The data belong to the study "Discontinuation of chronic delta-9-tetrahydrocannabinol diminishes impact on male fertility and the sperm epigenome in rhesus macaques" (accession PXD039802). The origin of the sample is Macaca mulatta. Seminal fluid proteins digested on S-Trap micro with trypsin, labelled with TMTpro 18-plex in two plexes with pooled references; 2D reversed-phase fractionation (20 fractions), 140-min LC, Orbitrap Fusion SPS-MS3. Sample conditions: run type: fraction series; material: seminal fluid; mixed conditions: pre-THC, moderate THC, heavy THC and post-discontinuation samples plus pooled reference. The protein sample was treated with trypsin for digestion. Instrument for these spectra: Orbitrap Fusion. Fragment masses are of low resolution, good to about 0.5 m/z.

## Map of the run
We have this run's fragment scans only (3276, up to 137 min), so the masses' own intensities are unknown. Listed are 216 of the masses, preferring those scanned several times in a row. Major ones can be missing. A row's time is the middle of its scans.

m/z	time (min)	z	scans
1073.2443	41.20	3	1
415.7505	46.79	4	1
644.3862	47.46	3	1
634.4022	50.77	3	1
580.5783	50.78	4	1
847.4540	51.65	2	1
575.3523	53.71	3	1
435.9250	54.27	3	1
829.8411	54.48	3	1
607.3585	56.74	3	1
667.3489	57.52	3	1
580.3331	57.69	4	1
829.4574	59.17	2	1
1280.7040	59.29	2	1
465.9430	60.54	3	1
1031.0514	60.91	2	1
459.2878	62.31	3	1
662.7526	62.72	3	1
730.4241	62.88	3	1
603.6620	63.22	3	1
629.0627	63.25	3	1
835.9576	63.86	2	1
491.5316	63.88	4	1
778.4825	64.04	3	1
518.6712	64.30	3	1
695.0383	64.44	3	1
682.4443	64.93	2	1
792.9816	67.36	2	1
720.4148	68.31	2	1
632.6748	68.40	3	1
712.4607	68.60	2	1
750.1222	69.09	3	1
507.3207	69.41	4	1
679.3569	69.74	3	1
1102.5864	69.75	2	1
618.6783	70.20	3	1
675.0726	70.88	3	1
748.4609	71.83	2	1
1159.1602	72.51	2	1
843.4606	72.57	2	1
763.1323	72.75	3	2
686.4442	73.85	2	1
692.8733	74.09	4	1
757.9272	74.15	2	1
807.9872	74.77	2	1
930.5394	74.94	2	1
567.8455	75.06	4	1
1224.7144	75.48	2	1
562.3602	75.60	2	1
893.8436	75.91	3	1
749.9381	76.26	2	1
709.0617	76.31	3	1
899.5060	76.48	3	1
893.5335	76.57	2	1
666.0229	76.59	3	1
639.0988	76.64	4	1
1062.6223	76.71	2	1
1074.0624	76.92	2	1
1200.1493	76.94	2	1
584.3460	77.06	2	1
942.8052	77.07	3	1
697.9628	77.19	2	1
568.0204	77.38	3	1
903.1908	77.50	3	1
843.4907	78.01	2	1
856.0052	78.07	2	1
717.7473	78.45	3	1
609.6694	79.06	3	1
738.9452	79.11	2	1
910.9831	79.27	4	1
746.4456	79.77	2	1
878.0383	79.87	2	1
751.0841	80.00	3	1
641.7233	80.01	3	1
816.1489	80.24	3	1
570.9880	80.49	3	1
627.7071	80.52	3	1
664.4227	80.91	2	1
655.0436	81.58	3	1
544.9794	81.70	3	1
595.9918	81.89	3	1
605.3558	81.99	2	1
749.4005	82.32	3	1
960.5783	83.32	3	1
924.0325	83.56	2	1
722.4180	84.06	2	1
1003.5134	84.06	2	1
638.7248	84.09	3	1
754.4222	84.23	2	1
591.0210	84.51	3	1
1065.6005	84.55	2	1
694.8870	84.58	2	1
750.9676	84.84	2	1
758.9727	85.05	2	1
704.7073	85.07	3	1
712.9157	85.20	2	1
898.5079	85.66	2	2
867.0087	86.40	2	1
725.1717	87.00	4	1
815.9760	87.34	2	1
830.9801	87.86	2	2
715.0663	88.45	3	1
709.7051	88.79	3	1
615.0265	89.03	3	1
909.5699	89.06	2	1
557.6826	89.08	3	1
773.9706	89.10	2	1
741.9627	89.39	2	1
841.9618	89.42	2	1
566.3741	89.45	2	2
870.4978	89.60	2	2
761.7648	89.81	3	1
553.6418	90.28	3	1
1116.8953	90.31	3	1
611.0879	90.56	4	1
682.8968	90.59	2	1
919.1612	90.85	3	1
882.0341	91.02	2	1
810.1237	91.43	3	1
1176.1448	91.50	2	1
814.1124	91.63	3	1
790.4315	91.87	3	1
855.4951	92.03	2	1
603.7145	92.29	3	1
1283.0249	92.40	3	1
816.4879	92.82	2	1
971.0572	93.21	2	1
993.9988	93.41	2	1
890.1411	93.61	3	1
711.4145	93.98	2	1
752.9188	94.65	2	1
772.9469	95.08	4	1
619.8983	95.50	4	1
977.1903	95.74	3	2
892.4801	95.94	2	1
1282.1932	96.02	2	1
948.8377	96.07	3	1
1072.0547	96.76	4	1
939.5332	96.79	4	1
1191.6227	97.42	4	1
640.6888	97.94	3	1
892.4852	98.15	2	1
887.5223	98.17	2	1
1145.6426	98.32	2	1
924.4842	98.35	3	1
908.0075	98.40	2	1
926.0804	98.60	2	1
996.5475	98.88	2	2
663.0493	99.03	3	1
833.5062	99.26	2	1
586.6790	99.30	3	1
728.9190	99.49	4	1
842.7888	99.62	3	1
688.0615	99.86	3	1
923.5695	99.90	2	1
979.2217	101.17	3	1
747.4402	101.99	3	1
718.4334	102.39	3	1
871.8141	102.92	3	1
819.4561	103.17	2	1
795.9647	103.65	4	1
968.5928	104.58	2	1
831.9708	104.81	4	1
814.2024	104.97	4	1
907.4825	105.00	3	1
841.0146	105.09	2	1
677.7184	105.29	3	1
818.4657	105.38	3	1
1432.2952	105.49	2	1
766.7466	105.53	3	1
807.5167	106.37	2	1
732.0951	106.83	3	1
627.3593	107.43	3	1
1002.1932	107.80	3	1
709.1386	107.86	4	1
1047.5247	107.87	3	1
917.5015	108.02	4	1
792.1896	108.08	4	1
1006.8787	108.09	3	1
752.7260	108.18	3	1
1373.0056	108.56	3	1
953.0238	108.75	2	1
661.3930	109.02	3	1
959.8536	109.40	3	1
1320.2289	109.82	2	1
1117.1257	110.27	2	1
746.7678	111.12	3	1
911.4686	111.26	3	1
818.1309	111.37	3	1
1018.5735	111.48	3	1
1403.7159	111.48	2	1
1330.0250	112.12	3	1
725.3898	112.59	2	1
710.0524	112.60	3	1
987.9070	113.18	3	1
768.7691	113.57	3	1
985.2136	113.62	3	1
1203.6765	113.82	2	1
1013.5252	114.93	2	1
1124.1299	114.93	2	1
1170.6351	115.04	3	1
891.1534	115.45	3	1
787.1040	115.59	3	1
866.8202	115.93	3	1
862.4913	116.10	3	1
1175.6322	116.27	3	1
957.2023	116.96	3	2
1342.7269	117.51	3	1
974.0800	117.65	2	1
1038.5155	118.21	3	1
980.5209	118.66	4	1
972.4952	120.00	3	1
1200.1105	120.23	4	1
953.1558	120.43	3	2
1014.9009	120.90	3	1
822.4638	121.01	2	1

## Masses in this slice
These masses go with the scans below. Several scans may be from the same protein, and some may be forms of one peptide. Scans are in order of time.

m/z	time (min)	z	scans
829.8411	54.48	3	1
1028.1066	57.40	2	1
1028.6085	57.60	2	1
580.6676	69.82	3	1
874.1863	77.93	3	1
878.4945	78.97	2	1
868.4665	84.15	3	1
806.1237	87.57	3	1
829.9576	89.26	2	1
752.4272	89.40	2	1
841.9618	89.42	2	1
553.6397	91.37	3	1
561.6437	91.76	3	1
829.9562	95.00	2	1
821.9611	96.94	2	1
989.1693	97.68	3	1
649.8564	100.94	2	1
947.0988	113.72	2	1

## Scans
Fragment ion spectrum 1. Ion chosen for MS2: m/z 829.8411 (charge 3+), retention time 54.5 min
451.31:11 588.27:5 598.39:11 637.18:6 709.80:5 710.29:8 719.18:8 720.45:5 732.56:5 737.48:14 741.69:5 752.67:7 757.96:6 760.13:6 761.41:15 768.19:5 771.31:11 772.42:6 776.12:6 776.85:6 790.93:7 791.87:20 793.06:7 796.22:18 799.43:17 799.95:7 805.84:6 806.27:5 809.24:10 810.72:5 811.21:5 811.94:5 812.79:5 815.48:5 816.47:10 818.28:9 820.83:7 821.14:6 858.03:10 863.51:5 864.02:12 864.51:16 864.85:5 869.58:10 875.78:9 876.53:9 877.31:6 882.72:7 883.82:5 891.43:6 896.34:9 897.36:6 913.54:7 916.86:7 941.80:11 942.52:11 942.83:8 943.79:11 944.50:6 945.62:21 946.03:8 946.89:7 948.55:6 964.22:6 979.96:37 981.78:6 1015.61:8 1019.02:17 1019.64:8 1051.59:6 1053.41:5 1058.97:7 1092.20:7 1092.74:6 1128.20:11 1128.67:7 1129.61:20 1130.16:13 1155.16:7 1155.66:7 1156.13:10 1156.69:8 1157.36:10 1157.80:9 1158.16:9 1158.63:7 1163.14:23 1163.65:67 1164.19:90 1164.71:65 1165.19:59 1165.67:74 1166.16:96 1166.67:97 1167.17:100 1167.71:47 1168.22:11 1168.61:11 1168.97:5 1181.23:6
What each peak is: 451.31 (y1), 598.39 (y2), 737.48 (b1), 761.41 (y3), 799.43 (b6^2), 864.51 (b7^2), 945.62 (b8^2), 1019.02 (b9^2), 1051.59 (b4), 1165.67 (b5)
Rank 1: [TMTpro]-K[TMTpro]VSQNK[TMTpro]EYFK[TMTpro] (0.90)
Protein: Lipocalin 2 (LCN2, H9H4D4)

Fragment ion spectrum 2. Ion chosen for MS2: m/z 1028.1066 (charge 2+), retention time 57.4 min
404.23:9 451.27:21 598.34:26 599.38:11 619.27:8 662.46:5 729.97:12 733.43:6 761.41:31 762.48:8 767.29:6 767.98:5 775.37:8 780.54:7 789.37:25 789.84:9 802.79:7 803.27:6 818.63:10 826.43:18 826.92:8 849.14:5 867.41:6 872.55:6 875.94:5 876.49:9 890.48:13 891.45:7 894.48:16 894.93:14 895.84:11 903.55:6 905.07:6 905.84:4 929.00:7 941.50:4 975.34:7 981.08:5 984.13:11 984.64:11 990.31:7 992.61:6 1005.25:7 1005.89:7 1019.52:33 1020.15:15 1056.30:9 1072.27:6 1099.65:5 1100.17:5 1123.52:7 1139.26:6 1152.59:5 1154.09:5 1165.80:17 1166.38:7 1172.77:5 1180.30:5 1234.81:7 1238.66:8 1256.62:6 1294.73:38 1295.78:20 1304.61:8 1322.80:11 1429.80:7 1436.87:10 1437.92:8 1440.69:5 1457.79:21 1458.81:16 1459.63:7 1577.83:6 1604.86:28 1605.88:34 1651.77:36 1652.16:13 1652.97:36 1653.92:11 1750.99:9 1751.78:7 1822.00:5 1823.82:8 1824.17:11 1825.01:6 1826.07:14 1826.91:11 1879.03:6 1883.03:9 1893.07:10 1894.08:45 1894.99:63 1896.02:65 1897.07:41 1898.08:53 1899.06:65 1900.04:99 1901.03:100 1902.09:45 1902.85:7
Relative to scan 1, this peptide measures about 432.30 Da lighter. The peaks in common include that scan's y1, y2 and y3. Shifted by that mass: that scan's b4 to 619.27 (b3 here), b5 to 733.43 (b4 here).
What each peak is: 404.23 (b1), 451.27 (y1), 598.34 (y2), 599.38 (y2 M+1), 619.27 (b3), 733.43 (b4), 761.41 (y3), 762.48 (y3 M+1), 826.43 (y8^2), 872.55 (y4-18), 890.48 (y4), 891.45 (y4 M+1), 1019.52 (precursor-18^2), 1165.80 (b5), 1294.73 (b6), 1295.78 (b6 M+1), 1322.80 (y5), 1429.80 (a7), 1436.87 (y6), 1437.92 (y6 M+1), 1440.69 (b7-17), 1457.79 (b7), 1458.81 (b7 M+1), 1604.86 (b8), 1605.88 (b8 M+1), 1651.77 (y8)
Rank 1: [TMTpro]-VSQNK[TMTpro]EYFK[TMTpro] (0.99)
Protein: Lipocalin 2 (LCN2, H9H4D4)

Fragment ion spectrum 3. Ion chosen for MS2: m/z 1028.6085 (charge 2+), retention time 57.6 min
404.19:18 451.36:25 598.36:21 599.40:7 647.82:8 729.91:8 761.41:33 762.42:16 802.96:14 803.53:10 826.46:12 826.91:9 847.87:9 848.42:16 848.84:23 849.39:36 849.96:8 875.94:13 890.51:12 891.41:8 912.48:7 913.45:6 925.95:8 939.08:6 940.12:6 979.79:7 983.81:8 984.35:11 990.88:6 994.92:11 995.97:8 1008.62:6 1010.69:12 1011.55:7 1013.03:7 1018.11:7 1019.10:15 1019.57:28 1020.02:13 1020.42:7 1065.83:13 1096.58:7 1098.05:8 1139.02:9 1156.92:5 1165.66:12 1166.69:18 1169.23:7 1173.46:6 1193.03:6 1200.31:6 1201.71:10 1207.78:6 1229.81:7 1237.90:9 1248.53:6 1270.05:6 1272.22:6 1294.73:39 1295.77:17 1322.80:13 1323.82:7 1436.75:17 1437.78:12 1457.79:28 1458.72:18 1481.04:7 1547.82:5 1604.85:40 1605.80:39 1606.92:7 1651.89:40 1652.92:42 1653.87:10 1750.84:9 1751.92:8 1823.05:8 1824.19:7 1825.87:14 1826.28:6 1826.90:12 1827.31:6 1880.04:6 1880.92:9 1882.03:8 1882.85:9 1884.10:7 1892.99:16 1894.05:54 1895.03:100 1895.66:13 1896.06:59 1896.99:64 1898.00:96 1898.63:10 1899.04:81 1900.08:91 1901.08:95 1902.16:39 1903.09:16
What each peak is: 404.19 (b1), 451.36 (y1), 598.36 (y2), 599.40 (y2 M+1), 647.82 (b6^2), 761.41 (y3), 762.42 (y3 M+1), 802.96 (b8^2), 826.46 (y8^2), 890.51 (y4), 891.41 (y4 M+1), 1019.10 (precursor-18^2), 1165.66 (b5), 1294.73 (b6), 1295.77 (b6 M+1), 1322.80 (y5), 1323.82 (y5 M+1), 1436.75 (y6), 1437.78 (y6 M+1), 1457.79 (b7), 1458.72 (b7 M+1), 1547.82 (y7-17), 1604.85 (b8), 1605.80 (b8 M+1), 1651.89 (y8), 1652.92 (y8 M+1)
Rank 1: [TMTpro]-VSQNK[TMTpro]EYFK[TMTpro] at M+1 (0.99)
Protein: Lipocalin 2 (LCN2, H9H4D4)

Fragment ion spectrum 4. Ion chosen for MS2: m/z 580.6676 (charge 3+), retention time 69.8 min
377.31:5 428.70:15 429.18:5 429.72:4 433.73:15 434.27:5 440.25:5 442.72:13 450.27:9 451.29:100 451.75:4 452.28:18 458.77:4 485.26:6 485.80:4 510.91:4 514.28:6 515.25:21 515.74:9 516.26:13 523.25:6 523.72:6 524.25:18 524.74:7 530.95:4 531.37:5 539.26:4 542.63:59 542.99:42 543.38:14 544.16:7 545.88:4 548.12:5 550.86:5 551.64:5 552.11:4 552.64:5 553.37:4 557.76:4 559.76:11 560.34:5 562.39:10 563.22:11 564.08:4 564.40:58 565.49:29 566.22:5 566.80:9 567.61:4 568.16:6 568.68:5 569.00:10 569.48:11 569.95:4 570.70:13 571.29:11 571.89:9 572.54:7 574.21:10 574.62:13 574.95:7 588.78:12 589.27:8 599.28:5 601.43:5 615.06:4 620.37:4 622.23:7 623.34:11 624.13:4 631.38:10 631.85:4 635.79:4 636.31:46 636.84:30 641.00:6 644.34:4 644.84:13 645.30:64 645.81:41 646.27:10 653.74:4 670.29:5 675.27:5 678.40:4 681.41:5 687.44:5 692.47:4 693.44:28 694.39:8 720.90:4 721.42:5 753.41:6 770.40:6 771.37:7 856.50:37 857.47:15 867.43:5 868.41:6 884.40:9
What each peak is: 428.70 (y4^2), 442.72 (b5^2), 451.29 (y1), 524.25 (b6^2), 564.40 (y2), 565.49 (y2 M+1), 571.29 (y7^2 or a2), 588.78 (b7^2), 599.28 (b2), 636.31 (b8-18^2), 645.30 (b8^2), 670.29 (b3), 693.44 (y3), 694.39 (y3 M+1), 771.37 (b4), 856.50 (y4), 857.47 (y4 M+1), 884.40 (b5)
Rank 1: [TMTpro]-MYATIYELK[TMTpro] (0.99)
Protein: Lipocalin 2 (LCN2, H9H4D4)

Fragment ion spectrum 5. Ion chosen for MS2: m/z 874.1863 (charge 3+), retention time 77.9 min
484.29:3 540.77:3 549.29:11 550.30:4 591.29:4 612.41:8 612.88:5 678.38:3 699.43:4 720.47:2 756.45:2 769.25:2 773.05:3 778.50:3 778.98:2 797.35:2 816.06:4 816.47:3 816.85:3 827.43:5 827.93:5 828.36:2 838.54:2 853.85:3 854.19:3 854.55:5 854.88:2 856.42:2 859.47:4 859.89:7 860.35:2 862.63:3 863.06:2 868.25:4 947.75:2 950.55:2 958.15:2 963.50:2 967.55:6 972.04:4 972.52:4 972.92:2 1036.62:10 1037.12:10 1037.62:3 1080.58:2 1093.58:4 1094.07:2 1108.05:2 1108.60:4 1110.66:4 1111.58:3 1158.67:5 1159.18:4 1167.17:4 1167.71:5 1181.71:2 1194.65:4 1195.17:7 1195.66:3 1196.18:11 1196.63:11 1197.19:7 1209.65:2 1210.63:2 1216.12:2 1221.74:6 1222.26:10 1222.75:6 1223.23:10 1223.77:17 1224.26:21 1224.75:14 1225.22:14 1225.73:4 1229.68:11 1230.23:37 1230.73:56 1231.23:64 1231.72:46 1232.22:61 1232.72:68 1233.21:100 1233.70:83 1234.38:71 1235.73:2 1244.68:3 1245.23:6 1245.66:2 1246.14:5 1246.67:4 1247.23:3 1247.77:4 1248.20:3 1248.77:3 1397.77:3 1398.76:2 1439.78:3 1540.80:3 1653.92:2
What each peak is: 549.29 (y4), 550.30 (y4 M+1), 612.41 (y7^2), 678.38 (y5), 699.43 (b7^2), 720.47 (y9^2), 838.54 (b2), 967.55 (b3), 1037.12 (b10^2), 1080.58 (b4), 1110.66 (y6), 1111.58 (y6 M+1), 1181.71 (b5), 1223.77 (y7 or b13^2), 1397.77 (b7), 1398.76 (b7 M+1), 1439.78 (y9), 1540.80 (y10), 1653.92 (y11)
Rank 1: [TMTpro]-TK[TMTpro]ELTSELK[TMTpro]ENFIR (0.90)
Protein: Lipocalin 2 (LCN2, H9H4D4)

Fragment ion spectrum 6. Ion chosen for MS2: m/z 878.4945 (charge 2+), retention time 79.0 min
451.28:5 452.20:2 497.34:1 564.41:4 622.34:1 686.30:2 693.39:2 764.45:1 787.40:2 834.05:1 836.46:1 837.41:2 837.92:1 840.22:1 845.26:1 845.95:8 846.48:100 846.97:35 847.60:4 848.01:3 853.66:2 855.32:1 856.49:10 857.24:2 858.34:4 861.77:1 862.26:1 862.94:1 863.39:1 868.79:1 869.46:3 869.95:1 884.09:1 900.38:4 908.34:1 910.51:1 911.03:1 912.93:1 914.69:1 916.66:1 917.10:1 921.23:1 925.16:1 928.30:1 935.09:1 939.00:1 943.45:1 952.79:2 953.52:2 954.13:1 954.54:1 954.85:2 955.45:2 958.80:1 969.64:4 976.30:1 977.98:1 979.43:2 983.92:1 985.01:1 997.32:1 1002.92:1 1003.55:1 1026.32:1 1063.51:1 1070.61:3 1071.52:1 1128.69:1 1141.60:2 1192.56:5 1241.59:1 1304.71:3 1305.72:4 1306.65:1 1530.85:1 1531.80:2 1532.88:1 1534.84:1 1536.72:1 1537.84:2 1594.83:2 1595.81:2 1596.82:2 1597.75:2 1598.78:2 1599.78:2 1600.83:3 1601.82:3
Relative to scan 4, this peptide measures about 15.99 Da heavier. Shared peaks include that scan's y1, y2, y3 and y4. Shifted by that mass: that scan's b5 to 900.38.
What each peak is: 451.28 (y1), 564.41 (y2), 693.39 (y3), 856.49 (y4), 869.46 (precursor-18^2), 900.38 (b5), 969.64 (y5), 1070.61 (y6), 1071.52 (y6 M+1), 1192.56 (b7), 1304.71 (y8), 1305.72 (b8), 1306.65 (b8 M+1)
Rank 1: [TMTpro]-M[Oxidation]YATIYELK[TMTpro] (0.90)
Protein: Lipocalin 2 (LCN2, H9H4D4)

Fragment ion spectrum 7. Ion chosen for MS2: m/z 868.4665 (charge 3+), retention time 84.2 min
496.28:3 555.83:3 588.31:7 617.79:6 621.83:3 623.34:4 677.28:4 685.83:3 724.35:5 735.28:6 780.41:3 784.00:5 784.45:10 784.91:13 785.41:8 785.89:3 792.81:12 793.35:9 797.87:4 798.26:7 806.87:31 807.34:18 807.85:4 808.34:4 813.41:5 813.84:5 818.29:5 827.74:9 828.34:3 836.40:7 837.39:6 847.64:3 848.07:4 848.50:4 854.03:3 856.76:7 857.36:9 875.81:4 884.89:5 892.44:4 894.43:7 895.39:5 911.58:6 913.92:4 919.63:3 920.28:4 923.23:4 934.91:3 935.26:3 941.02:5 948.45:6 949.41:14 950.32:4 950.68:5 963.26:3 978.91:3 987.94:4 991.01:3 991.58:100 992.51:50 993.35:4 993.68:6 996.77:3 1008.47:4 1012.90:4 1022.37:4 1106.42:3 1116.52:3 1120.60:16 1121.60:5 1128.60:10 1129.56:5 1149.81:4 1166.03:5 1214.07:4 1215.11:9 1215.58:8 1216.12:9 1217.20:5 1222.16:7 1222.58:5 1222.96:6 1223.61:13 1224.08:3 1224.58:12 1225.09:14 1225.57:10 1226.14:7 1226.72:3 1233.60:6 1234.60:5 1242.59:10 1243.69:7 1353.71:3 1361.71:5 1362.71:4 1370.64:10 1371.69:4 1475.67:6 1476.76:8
What each peak is: 588.31 (b3), 621.83 (y11^2), 623.34 (y5), 685.83 (y12^2), 724.35 (y6), 735.28 (b4), 806.87 (b12^2), 827.74 (y15^2), 836.40 (b5), 894.43 (y8), 895.39 (y8 M+1), 934.91 (y17^2), 949.41 (b6), 950.32 (b6 M+1), 991.01 (b16^2), 991.58 (y9), 992.51 (y9 M+1), 1008.47 (y18^2), 1120.60 (b8), 1121.60 (b8 M+1), 1128.60 (y10), 1129.56 (y10 M+1), 1215.11 (b20^2), 1233.60 (b9), 1234.60 (b9 M+1), 1242.59 (y11), 1243.69 (y11 M+1), 1361.71 (b10), 1362.71 (b10 M+1), 1370.64 (y12), 1371.69 (y12 M+1), 1475.67 (b11)
Rank 1: [TMTpro]-PGEFTLGNIQNHPGLTSYVVR (0.99)
Protein: Lipocalin 2 (LCN2, H9H4D4)

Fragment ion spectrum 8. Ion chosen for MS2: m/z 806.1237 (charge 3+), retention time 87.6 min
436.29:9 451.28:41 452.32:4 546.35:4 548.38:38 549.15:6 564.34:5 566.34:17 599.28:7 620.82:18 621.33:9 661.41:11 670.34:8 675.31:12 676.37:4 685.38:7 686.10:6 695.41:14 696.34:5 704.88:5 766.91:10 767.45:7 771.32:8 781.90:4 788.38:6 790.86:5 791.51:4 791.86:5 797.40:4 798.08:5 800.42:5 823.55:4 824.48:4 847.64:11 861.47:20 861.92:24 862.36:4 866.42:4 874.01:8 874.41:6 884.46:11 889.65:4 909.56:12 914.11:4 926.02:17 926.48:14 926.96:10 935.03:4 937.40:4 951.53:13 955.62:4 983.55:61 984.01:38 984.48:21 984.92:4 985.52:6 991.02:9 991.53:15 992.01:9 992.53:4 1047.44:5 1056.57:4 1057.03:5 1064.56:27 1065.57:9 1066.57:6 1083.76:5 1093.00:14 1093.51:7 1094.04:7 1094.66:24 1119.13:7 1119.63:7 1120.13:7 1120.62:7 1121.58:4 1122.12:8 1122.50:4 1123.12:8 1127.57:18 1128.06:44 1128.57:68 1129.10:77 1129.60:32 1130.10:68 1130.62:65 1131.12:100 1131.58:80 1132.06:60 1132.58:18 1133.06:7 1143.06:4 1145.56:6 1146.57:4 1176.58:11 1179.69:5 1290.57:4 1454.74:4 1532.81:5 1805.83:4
Relative to scan 4, this peptide measures about 676.37 Da heavier. Shared peaks include scan 4's b2, b3, b4, b5 and y1. Shifted by that mass, divided by the ion's charge: scan 4's b8^2 to 983.55 (b11^2 here), y4 to 1532.81 (y7 here), y4^2 to 766.91 (y7^2 here).
What each peak is: 436.29 (b1), 451.28 (y1), 452.32 (y1 M+1), 564.34 (y4^2), 566.34 (y2), 599.28 (b2), 620.82 (y5^2), 661.41 (y11^3), 670.34 (b3), 685.38 (y6^2), 695.41 (y3), 696.34 (y3 M+1), 766.91 (y7^2), 771.32 (b4), 823.55 (y8^2), 861.92 (b9^2), 866.42 (b5-18), 874.01 (y9^2), 884.46 (b5), 909.56 (y10^2), 926.02 (b10^2), 983.55 (b11^2), 991.53 (y11^2), 1047.44 (b6), 1127.57 (y4), 1176.58 (b7), 1532.81 (y7)
Rank 1: [TMTpro]-MYATIYELK[TMTpro]EDK[TMTpro] (0.99)
Protein: Lipocalin 2 (LCN2, H9H4D4)

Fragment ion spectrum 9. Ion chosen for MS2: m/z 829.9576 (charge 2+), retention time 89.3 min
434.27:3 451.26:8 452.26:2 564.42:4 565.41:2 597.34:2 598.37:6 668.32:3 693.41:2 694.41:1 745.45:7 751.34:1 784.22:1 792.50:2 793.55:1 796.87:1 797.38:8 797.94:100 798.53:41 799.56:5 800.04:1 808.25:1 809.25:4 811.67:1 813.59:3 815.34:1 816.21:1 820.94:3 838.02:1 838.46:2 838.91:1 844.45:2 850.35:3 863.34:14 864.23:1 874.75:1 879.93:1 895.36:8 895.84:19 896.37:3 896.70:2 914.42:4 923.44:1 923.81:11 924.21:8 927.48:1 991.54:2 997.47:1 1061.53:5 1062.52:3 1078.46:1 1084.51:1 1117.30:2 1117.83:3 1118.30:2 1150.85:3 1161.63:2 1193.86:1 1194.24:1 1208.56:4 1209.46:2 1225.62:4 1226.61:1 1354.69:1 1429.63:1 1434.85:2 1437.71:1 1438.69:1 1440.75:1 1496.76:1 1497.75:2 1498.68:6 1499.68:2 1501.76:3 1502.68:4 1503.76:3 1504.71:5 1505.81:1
What each peak is: 451.26 (y1), 452.26 (y1 M+1), 597.34 (b2), 598.37 (y2), 668.32 (b3), 745.45 (y3), 797.38 (b4-18), 820.94 (precursor-18^2), 844.45 (y4), 914.42 (b5), 1061.53 (b6), 1225.62 (y7), 1226.61 (y7 M+1)
Rank 1: [TMTpro]-EYAM[Oxidation]VFFK[TMTpro] (0.90)
Protein: Lipocalin 2 (LCN2, H9H4D4)

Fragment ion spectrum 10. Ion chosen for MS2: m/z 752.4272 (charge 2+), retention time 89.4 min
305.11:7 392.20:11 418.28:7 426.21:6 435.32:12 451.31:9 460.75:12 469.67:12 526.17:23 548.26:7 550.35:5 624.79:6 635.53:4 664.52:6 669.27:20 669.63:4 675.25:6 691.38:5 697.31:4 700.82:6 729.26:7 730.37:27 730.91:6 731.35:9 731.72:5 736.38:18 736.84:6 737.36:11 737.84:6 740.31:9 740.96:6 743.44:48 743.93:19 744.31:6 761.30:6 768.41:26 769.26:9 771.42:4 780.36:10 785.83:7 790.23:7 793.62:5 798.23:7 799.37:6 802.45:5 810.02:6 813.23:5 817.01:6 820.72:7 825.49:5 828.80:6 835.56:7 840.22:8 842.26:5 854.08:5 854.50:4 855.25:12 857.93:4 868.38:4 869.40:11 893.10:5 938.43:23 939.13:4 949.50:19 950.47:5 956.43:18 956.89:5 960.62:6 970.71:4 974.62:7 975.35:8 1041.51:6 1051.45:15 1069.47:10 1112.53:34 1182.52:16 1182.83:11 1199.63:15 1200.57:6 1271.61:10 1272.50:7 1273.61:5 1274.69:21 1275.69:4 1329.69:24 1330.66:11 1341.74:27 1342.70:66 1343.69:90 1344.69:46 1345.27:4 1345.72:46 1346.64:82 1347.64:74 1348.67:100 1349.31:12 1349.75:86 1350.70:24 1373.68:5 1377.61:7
What each peak is: 305.11 (y2-17), 392.20 (b1), 435.32 (y3), 548.26 (y4), 669.27 (b3), 736.38 (y6), 740.31 (a4), 743.44 (precursor-18^2), 768.41 (b4), 769.26 (b4 M+1), 835.56 (y7), 869.40 (b5), 938.43 (b6-18), 949.50 (y8), 950.47 (y8 M+1), 956.43 (b6), 1041.51 (a7), 1051.45 (b7-18), 1069.47 (b7), 1112.53 (y9), 1182.52 (b8), 1329.69 (b9), 1330.66 (b9 M+1)
Rank 1: [TMTpro]-SYNVTSILFR (0.99)
Protein: Lipocalin 2 (LCN2, H9H4D4)

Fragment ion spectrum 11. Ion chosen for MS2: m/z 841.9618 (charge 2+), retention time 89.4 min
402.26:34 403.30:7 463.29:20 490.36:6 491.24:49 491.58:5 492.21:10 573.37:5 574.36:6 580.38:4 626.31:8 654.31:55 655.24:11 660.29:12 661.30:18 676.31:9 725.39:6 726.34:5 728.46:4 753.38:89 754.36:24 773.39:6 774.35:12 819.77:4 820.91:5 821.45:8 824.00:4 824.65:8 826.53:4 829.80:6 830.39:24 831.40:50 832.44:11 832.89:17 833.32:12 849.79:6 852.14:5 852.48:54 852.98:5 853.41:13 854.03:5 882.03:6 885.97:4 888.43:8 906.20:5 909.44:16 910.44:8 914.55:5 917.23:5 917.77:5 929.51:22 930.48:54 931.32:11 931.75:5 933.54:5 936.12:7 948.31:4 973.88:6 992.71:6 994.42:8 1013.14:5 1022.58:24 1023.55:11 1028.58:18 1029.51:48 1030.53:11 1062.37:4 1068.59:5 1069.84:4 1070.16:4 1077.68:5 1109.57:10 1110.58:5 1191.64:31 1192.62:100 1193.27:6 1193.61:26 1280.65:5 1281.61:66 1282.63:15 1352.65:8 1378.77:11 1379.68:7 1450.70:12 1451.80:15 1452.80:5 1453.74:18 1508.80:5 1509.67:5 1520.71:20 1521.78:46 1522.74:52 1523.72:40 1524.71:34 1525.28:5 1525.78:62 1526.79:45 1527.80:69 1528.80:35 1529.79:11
What each peak is: 402.26 (y4), 403.30 (y4 M+1), 463.29 (a1), 491.24 (b1), 574.36 (y6), 626.31 (a2), 654.31 (b2), 655.24 (b2 M+1), 661.30 (y7), 725.39 (a3), 753.38 (b3), 754.36 (b3 M+1), 774.35 (y8), 831.40 (y9), 832.44 (y9 M+1), 832.89 (precursor-18^2), 852.48 (b4), 909.44 (b5), 910.44 (b5 M+1), 930.48 (y10), 931.32 (y10 M+1), 1022.58 (b6), 1023.55 (b6 M+1), 1029.51 (y11), 1030.53 (y11 M+1), 1109.57 (b7), 1110.58 (b7 M+1), 1192.62 (y12), 1281.61 (b9), 1282.63 (b9 M+1), 1352.65 (b10), 1451.80 (b11), 1452.80 (b11 M+1), 1508.80 (b12), 1509.67 (b12 M+1)
Rank 1: [TMTpro]-WYVVGLSGN[Deamidated]AVGR (0.98)
Protein: Lipocalin 2 (LCN2, H9H4D4)

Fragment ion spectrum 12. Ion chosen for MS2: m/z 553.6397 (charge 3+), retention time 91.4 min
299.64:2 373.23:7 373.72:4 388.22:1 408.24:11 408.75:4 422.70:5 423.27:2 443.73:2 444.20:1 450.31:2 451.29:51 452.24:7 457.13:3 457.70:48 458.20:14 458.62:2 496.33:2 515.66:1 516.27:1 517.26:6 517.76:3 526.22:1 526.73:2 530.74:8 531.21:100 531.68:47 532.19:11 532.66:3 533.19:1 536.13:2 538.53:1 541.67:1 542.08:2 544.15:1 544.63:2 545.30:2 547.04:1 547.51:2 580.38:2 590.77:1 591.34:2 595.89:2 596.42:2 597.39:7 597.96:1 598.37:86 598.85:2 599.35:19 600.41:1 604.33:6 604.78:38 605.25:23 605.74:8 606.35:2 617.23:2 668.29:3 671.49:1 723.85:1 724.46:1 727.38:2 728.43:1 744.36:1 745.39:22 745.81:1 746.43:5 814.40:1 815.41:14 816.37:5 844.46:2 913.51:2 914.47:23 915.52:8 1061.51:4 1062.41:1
Same neutral mass as scan 9, at another charge, but 2 min later. Recurring here: scan 9's b2, b3, b5, b6, y1, y2, y3 and y4.
What each peak is: 373.23 (y3^2), 408.24 (b4^2), 422.70 (y4^2), 451.29 (y1), 452.24 (y1 M+1), 457.70 (b5^2), 496.33 (y5^2), 531.21 (b6^2), 580.38 (y2-18), 597.39 (b2), 598.37 (y2), 604.78 (b7^2), 668.29 (b3), 745.39 (y3), 815.41 (b4), 816.37 (b4 M+1), 844.46 (y4), 914.47 (b5), 915.52 (b5 M+1), 1061.51 (b6), 1062.41 (b6 M+1)
Rank 1: [TMTpro]-EYAM[Oxidation]VFFK[TMTpro] (0.99)
Protein: Lipocalin 2 (LCN2, H9H4D4)

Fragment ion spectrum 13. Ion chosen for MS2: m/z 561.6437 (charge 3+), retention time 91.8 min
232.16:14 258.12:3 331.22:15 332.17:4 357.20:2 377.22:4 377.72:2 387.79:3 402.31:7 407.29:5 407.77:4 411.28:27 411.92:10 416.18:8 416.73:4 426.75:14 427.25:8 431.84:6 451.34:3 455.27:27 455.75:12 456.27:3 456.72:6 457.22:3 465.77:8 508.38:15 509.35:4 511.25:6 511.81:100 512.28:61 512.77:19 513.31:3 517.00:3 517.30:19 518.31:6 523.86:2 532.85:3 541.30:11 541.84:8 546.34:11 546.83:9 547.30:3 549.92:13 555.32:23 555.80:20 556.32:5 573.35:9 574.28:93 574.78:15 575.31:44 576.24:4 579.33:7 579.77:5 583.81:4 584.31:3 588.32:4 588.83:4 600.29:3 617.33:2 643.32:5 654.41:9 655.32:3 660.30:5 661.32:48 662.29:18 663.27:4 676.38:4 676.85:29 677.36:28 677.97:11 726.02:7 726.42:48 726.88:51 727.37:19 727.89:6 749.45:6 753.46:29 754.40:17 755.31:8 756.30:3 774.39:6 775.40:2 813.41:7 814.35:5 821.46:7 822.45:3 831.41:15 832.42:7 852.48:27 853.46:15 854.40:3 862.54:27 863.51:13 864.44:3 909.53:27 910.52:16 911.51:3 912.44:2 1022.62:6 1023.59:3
The same neutral mass as scan 11, at another charge, but 2 min later. Shared peaks include that scan's b4, b5, b6, y4, y6, y7, y8 and y9.
What each peak is: 232.16 (y2), 331.22 (y3), 387.79 (y8^2), 402.31 (y4), 416.18 (y9^2), 465.77 (y10^2), 511.81 (b6^2), 517.30 (y5), 518.31 (y5 M+1), 546.34 (b7-18^2), 555.32 (b7^2), 574.28 (y6), 654.41 (b2), 655.32 (b2 M+1), 661.32 (y7), 662.29 (y7 M+1), 676.85 (b10^2), 726.88 (b11^2), 753.46 (b3), 754.40 (b3 M+1), 774.39 (y8), 775.40 (y8 M+1), 831.41 (y9), 832.42 (y9 M+1), 852.48 (b4), 853.46 (b4 M+1), 909.53 (b5), 910.52 (b5 M+1), 1022.62 (b6), 1023.59 (b6 M+1)
Rank 1: [TMTpro]-WYVVGLSGN[Deamidated]AVGR (0.98)
Protein: Lipocalin 2 (LCN2, H9H4D4)

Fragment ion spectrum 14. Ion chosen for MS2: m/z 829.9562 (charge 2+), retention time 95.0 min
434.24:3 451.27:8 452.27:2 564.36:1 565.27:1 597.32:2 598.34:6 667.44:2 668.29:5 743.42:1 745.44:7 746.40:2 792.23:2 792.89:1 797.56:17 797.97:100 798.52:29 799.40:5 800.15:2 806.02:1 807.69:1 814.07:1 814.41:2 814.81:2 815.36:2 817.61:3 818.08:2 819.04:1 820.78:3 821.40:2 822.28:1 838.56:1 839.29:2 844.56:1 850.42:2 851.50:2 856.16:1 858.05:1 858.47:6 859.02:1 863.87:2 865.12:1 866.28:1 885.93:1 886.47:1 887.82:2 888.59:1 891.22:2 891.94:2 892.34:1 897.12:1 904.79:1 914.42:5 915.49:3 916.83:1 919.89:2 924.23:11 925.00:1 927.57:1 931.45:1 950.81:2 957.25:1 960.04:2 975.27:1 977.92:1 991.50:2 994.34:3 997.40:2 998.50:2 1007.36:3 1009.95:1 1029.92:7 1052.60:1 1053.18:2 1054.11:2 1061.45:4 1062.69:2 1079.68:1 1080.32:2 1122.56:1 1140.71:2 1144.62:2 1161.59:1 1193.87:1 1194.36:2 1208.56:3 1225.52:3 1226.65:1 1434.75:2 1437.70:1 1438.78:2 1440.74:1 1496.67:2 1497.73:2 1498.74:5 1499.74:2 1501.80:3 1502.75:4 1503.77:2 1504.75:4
The same neutral mass as scan 12, at another charge, but 4 min later. Recurring here: scan 12's b2, b3, b4, b5, b6, y1, y2 and y3.
What each peak is: 451.27 (y1), 452.27 (y1 M+1), 597.32 (b2), 598.34 (y2), 668.29 (b3), 745.44 (y3), 746.40 (y3 M+1), 815.36 (b4), 914.42 (b5), 915.49 (b5 M+1), 991.50 (y5), 1061.45 (b6), 1225.52 (y7), 1226.65 (y7 M+1)
Rank 1: [TMTpro]-EYAM[Oxidation]VFFK[TMTpro] (0.99)
Protein: Lipocalin 2 (LCN2, H9H4D4)

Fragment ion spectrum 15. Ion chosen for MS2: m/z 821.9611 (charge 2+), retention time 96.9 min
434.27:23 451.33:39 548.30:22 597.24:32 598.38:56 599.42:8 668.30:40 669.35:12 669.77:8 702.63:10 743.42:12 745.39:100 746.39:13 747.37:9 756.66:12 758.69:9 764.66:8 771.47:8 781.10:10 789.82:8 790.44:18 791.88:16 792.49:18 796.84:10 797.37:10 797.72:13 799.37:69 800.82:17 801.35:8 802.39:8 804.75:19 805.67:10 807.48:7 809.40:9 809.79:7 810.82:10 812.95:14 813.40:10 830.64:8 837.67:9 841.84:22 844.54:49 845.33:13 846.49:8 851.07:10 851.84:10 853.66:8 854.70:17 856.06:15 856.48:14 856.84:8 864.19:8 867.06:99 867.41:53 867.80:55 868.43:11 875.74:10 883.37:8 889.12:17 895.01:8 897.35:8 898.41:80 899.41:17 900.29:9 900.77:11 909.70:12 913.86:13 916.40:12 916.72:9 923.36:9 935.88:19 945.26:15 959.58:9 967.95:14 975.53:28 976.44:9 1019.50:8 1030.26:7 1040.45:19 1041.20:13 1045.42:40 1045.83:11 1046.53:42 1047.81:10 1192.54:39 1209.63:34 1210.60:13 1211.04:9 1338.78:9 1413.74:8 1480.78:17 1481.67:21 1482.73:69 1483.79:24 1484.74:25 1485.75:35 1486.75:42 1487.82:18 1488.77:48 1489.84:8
Relative to scan 12, the neutral mass is about 15.99 Da lighter. Shared peaks include scan 12's b2, b3, y1, y2, y3 and y4. Moved by the same mass: that scan's b4 to 799.37, b5 to 898.41, b6 to 1045.42.
What each peak is: 434.27 (b1 or y1-17), 451.33 (y1), 597.24 (b2), 598.38 (y2), 599.42 (y2 M+1), 668.30 (b3), 669.35 (b3 M+1), 745.39 (y3), 746.39 (y3 M+1), 771.47 (a4), 799.37 (b4), 812.95 (precursor-18^2), 844.54 (y4), 898.41 (b5), 899.41 (b5 M+1), 975.53 (y5), 976.44 (y5 M+1), 1045.42 (b6), 1046.53 (y6), 1192.54 (b7), 1209.63 (y7), 1210.60 (y7 M+1)
Rank 1: [TMTpro]-EYAMVFFK[TMTpro] (0.99)
Protein: Lipocalin 2 (LCN2, H9H4D4)

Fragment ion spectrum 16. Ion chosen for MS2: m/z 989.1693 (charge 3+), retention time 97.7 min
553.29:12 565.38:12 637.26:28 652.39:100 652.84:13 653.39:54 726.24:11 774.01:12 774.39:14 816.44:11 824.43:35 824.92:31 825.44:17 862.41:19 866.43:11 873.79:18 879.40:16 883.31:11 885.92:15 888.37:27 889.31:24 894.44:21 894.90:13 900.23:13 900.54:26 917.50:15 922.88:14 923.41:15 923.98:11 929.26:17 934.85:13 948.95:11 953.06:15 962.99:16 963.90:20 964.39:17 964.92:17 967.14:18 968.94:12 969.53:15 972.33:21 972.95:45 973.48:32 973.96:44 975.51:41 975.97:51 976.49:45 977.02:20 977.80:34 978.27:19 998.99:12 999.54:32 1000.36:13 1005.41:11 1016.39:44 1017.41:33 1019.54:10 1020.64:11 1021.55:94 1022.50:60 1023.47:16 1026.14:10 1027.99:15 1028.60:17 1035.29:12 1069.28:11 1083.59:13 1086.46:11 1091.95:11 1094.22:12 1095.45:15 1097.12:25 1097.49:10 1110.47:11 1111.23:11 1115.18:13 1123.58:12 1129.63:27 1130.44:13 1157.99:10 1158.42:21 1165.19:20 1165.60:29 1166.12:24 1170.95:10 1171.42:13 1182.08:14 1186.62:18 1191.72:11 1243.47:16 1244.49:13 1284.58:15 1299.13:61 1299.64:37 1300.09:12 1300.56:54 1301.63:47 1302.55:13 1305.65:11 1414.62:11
What each peak is: 553.29 (b2), 637.26 (y6), 652.39 (b3), 774.39 (y7), 824.43 (b13-18^2), 888.37 (y8), 972.95 (y18^2), 975.97 (b16^2), 1016.39 (y9), 1017.41 (y9 M+1), 1021.55 (b7), 1022.50 (b7 M+1), 1129.63 (y10), 1130.44 (y10 M+1), 1165.19 (b19^2), 1243.47 (y11), 1244.49 (y11 M+1), 1299.13 (b22^2), 1300.56 (y12), 1301.63 (y12 M+1)
Rank 1: [TMTpro]-TFVPGSQPGEFTLGNIQNHPGLTSY (0.99)
Protein: Lipocalin 2 (LCN2, H9H4D4)

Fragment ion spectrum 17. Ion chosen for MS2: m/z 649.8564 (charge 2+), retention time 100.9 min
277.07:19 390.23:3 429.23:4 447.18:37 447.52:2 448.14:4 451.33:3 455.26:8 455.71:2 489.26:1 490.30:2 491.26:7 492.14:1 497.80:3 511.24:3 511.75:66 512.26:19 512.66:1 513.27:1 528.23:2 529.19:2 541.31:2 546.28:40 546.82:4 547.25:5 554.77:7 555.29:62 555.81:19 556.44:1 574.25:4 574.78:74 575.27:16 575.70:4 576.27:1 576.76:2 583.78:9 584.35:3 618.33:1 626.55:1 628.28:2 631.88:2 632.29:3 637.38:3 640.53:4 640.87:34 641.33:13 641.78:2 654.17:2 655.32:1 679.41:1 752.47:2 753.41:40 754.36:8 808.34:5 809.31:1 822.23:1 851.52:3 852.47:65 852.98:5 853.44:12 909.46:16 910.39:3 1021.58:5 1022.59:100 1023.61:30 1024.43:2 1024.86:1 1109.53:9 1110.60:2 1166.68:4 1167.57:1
Relative to scan 11, this peptide measures about 384.21 Da lighter. Recurring here: scan 11's b1, b3, b4, b5, b6 and b7. Moved by the same mass: scan 11's y7 to 277.07 (y3 here), y8 to 390.23 (y4 here), y9 to 447.18 (y5 here), y10 to 546.28 (y6 here), y12 to 808.34 (y8 here).
What each peak is: 277.07 (y3), 390.23 (y4), 429.23 (y5-18), 447.18 (y5), 491.26 (b1), 492.14 (b1 M+1), 528.23 (y6-18), 546.28 (y6), 640.87 (precursor-18^2), 753.41 (b3), 754.36 (b3 M+1), 808.34 (y8), 809.31 (y8 M+1), 852.47 (b4), 909.46 (b5), 910.39 (b5 M+1), 1022.59 (b6), 1023.61 (b6 M+1), 1109.53 (b7), 1110.60 (b7 M+1), 1166.68 (b8), 1167.57 (b8 M+1)
Rank 1: [TMTpro]-WYVVGLSGN (0.99)
Protein: Lipocalin 2 (LCN2, H9H4D4)

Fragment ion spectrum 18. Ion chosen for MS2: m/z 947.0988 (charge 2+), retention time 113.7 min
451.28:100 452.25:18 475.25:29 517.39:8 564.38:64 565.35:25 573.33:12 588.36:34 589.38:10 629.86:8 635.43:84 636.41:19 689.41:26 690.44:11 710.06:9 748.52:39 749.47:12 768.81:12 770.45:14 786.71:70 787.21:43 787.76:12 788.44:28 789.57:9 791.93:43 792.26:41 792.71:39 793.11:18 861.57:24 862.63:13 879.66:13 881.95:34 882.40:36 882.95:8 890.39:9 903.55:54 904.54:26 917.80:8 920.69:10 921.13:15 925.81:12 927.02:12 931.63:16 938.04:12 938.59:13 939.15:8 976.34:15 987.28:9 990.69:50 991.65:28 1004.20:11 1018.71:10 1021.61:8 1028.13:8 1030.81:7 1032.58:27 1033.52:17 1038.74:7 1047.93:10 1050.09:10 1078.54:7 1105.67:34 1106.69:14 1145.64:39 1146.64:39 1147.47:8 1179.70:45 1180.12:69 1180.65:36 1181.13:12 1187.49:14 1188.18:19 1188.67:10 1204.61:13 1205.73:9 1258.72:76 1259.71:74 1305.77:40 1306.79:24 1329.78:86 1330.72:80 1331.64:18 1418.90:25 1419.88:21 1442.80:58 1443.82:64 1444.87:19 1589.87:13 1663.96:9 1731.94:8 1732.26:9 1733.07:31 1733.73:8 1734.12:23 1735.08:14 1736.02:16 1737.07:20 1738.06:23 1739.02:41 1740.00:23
What each peak is: 451.28 (y1), 452.25 (y1 M+1), 475.25 (b2), 564.38 (y2), 565.35 (y2 M+1), 588.36 (b3), 589.38 (b3 M+1), 635.43 (y3), 636.41 (y3 M+1), 689.41 (b4), 690.44 (b4 M+1), 710.06 (y10^2), 748.52 (y4), 749.47 (y4 M+1), 770.45 (b5-18), 861.57 (y5), 862.63 (y5 M+1), 903.55 (b6), 904.54 (b6 M+1), 938.04 (precursor-18^2), 990.69 (y6), 991.65 (y6 M+1), 1032.58 (b7), 1033.52 (b7 M+1), 1105.67 (y7), 1106.69 (y7 M+1), 1145.64 (b8), 1204.61 (y8), 1205.73 (y8 M+1), 1258.72 (b9), 1259.71 (b9 M+1), 1305.77 (y9), 1306.79 (y9 M+1), 1329.78 (b10), 1330.72 (b10 M+1), 1418.90 (y10), 1419.88 (y10 M+1), 1442.80 (b11), 1443.82 (b11 M+1)
Rank 1: [TMTpro]-GIITVDELLAIK[TMTpro] (0.99)
Protein: Lysosome-associated membrane glycoprotein 2 (EGK_20887, F6TJH8)

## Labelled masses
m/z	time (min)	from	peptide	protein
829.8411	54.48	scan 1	[TMTpro]-K[TMTpro]VSQNK[TMTpro]EYFK[TMTpro]	LCN2
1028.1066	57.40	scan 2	[TMTpro]-VSQNK[TMTpro]EYFK[TMTpro]	LCN2
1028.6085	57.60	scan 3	[TMTpro]-VSQNK[TMTpro]EYFK[TMTpro] at M+1	LCN2
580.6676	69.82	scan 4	[TMTpro]-MYATIYELK[TMTpro]	LCN2
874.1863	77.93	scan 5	[TMTpro]-TK[TMTpro]ELTSELK[TMTpro]ENFIR	LCN2
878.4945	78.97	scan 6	[TMTpro]-M[Oxidation]YATIYELK[TMTpro]	LCN2
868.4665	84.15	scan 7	[TMTpro]-PGEFTLGNIQNHPGLTSYVVR	LCN2
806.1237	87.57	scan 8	[TMTpro]-MYATIYELK[TMTpro]EDK[TMTpro]	LCN2
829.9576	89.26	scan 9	[TMTpro]-EYAM[Oxidation]VFFK[TMTpro]	LCN2
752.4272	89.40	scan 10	[TMTpro]-SYNVTSILFR	LCN2
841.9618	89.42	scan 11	[TMTpro]-WYVVGLSGN[Deamidated]AVGR	LCN2
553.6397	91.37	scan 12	[TMTpro]-EYAM[Oxidation]VFFK[TMTpro]	LCN2
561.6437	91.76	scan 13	[TMTpro]-WYVVGLSGN[Deamidated]AVGR	LCN2
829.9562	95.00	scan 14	[TMTpro]-EYAM[Oxidation]VFFK[TMTpro]	LCN2
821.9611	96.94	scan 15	[TMTpro]-EYAMVFFK[TMTpro]	LCN2
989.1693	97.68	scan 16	[TMTpro]-TFVPGSQPGEFTLGNIQNHPGLTSY	LCN2
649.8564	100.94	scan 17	[TMTpro]-WYVVGLSGN	LCN2
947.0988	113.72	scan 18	[TMTpro]-GIITVDELLAIK[TMTpro]	Lysosome-associated membrane glycoprotein 2 (F6TJH8)

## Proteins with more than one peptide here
- Scans 1, 2, 3, 4, 5, 6, 7, 8, 9, 10, 11, 12, 13, 14, 15, 16 and 17: 11 peptides of Lipocalin 2 (LCN2, H9H4D4). These scans cover residues 90-102, 110-131, 141-168, 176-193 and 200-213 of its 237 residues.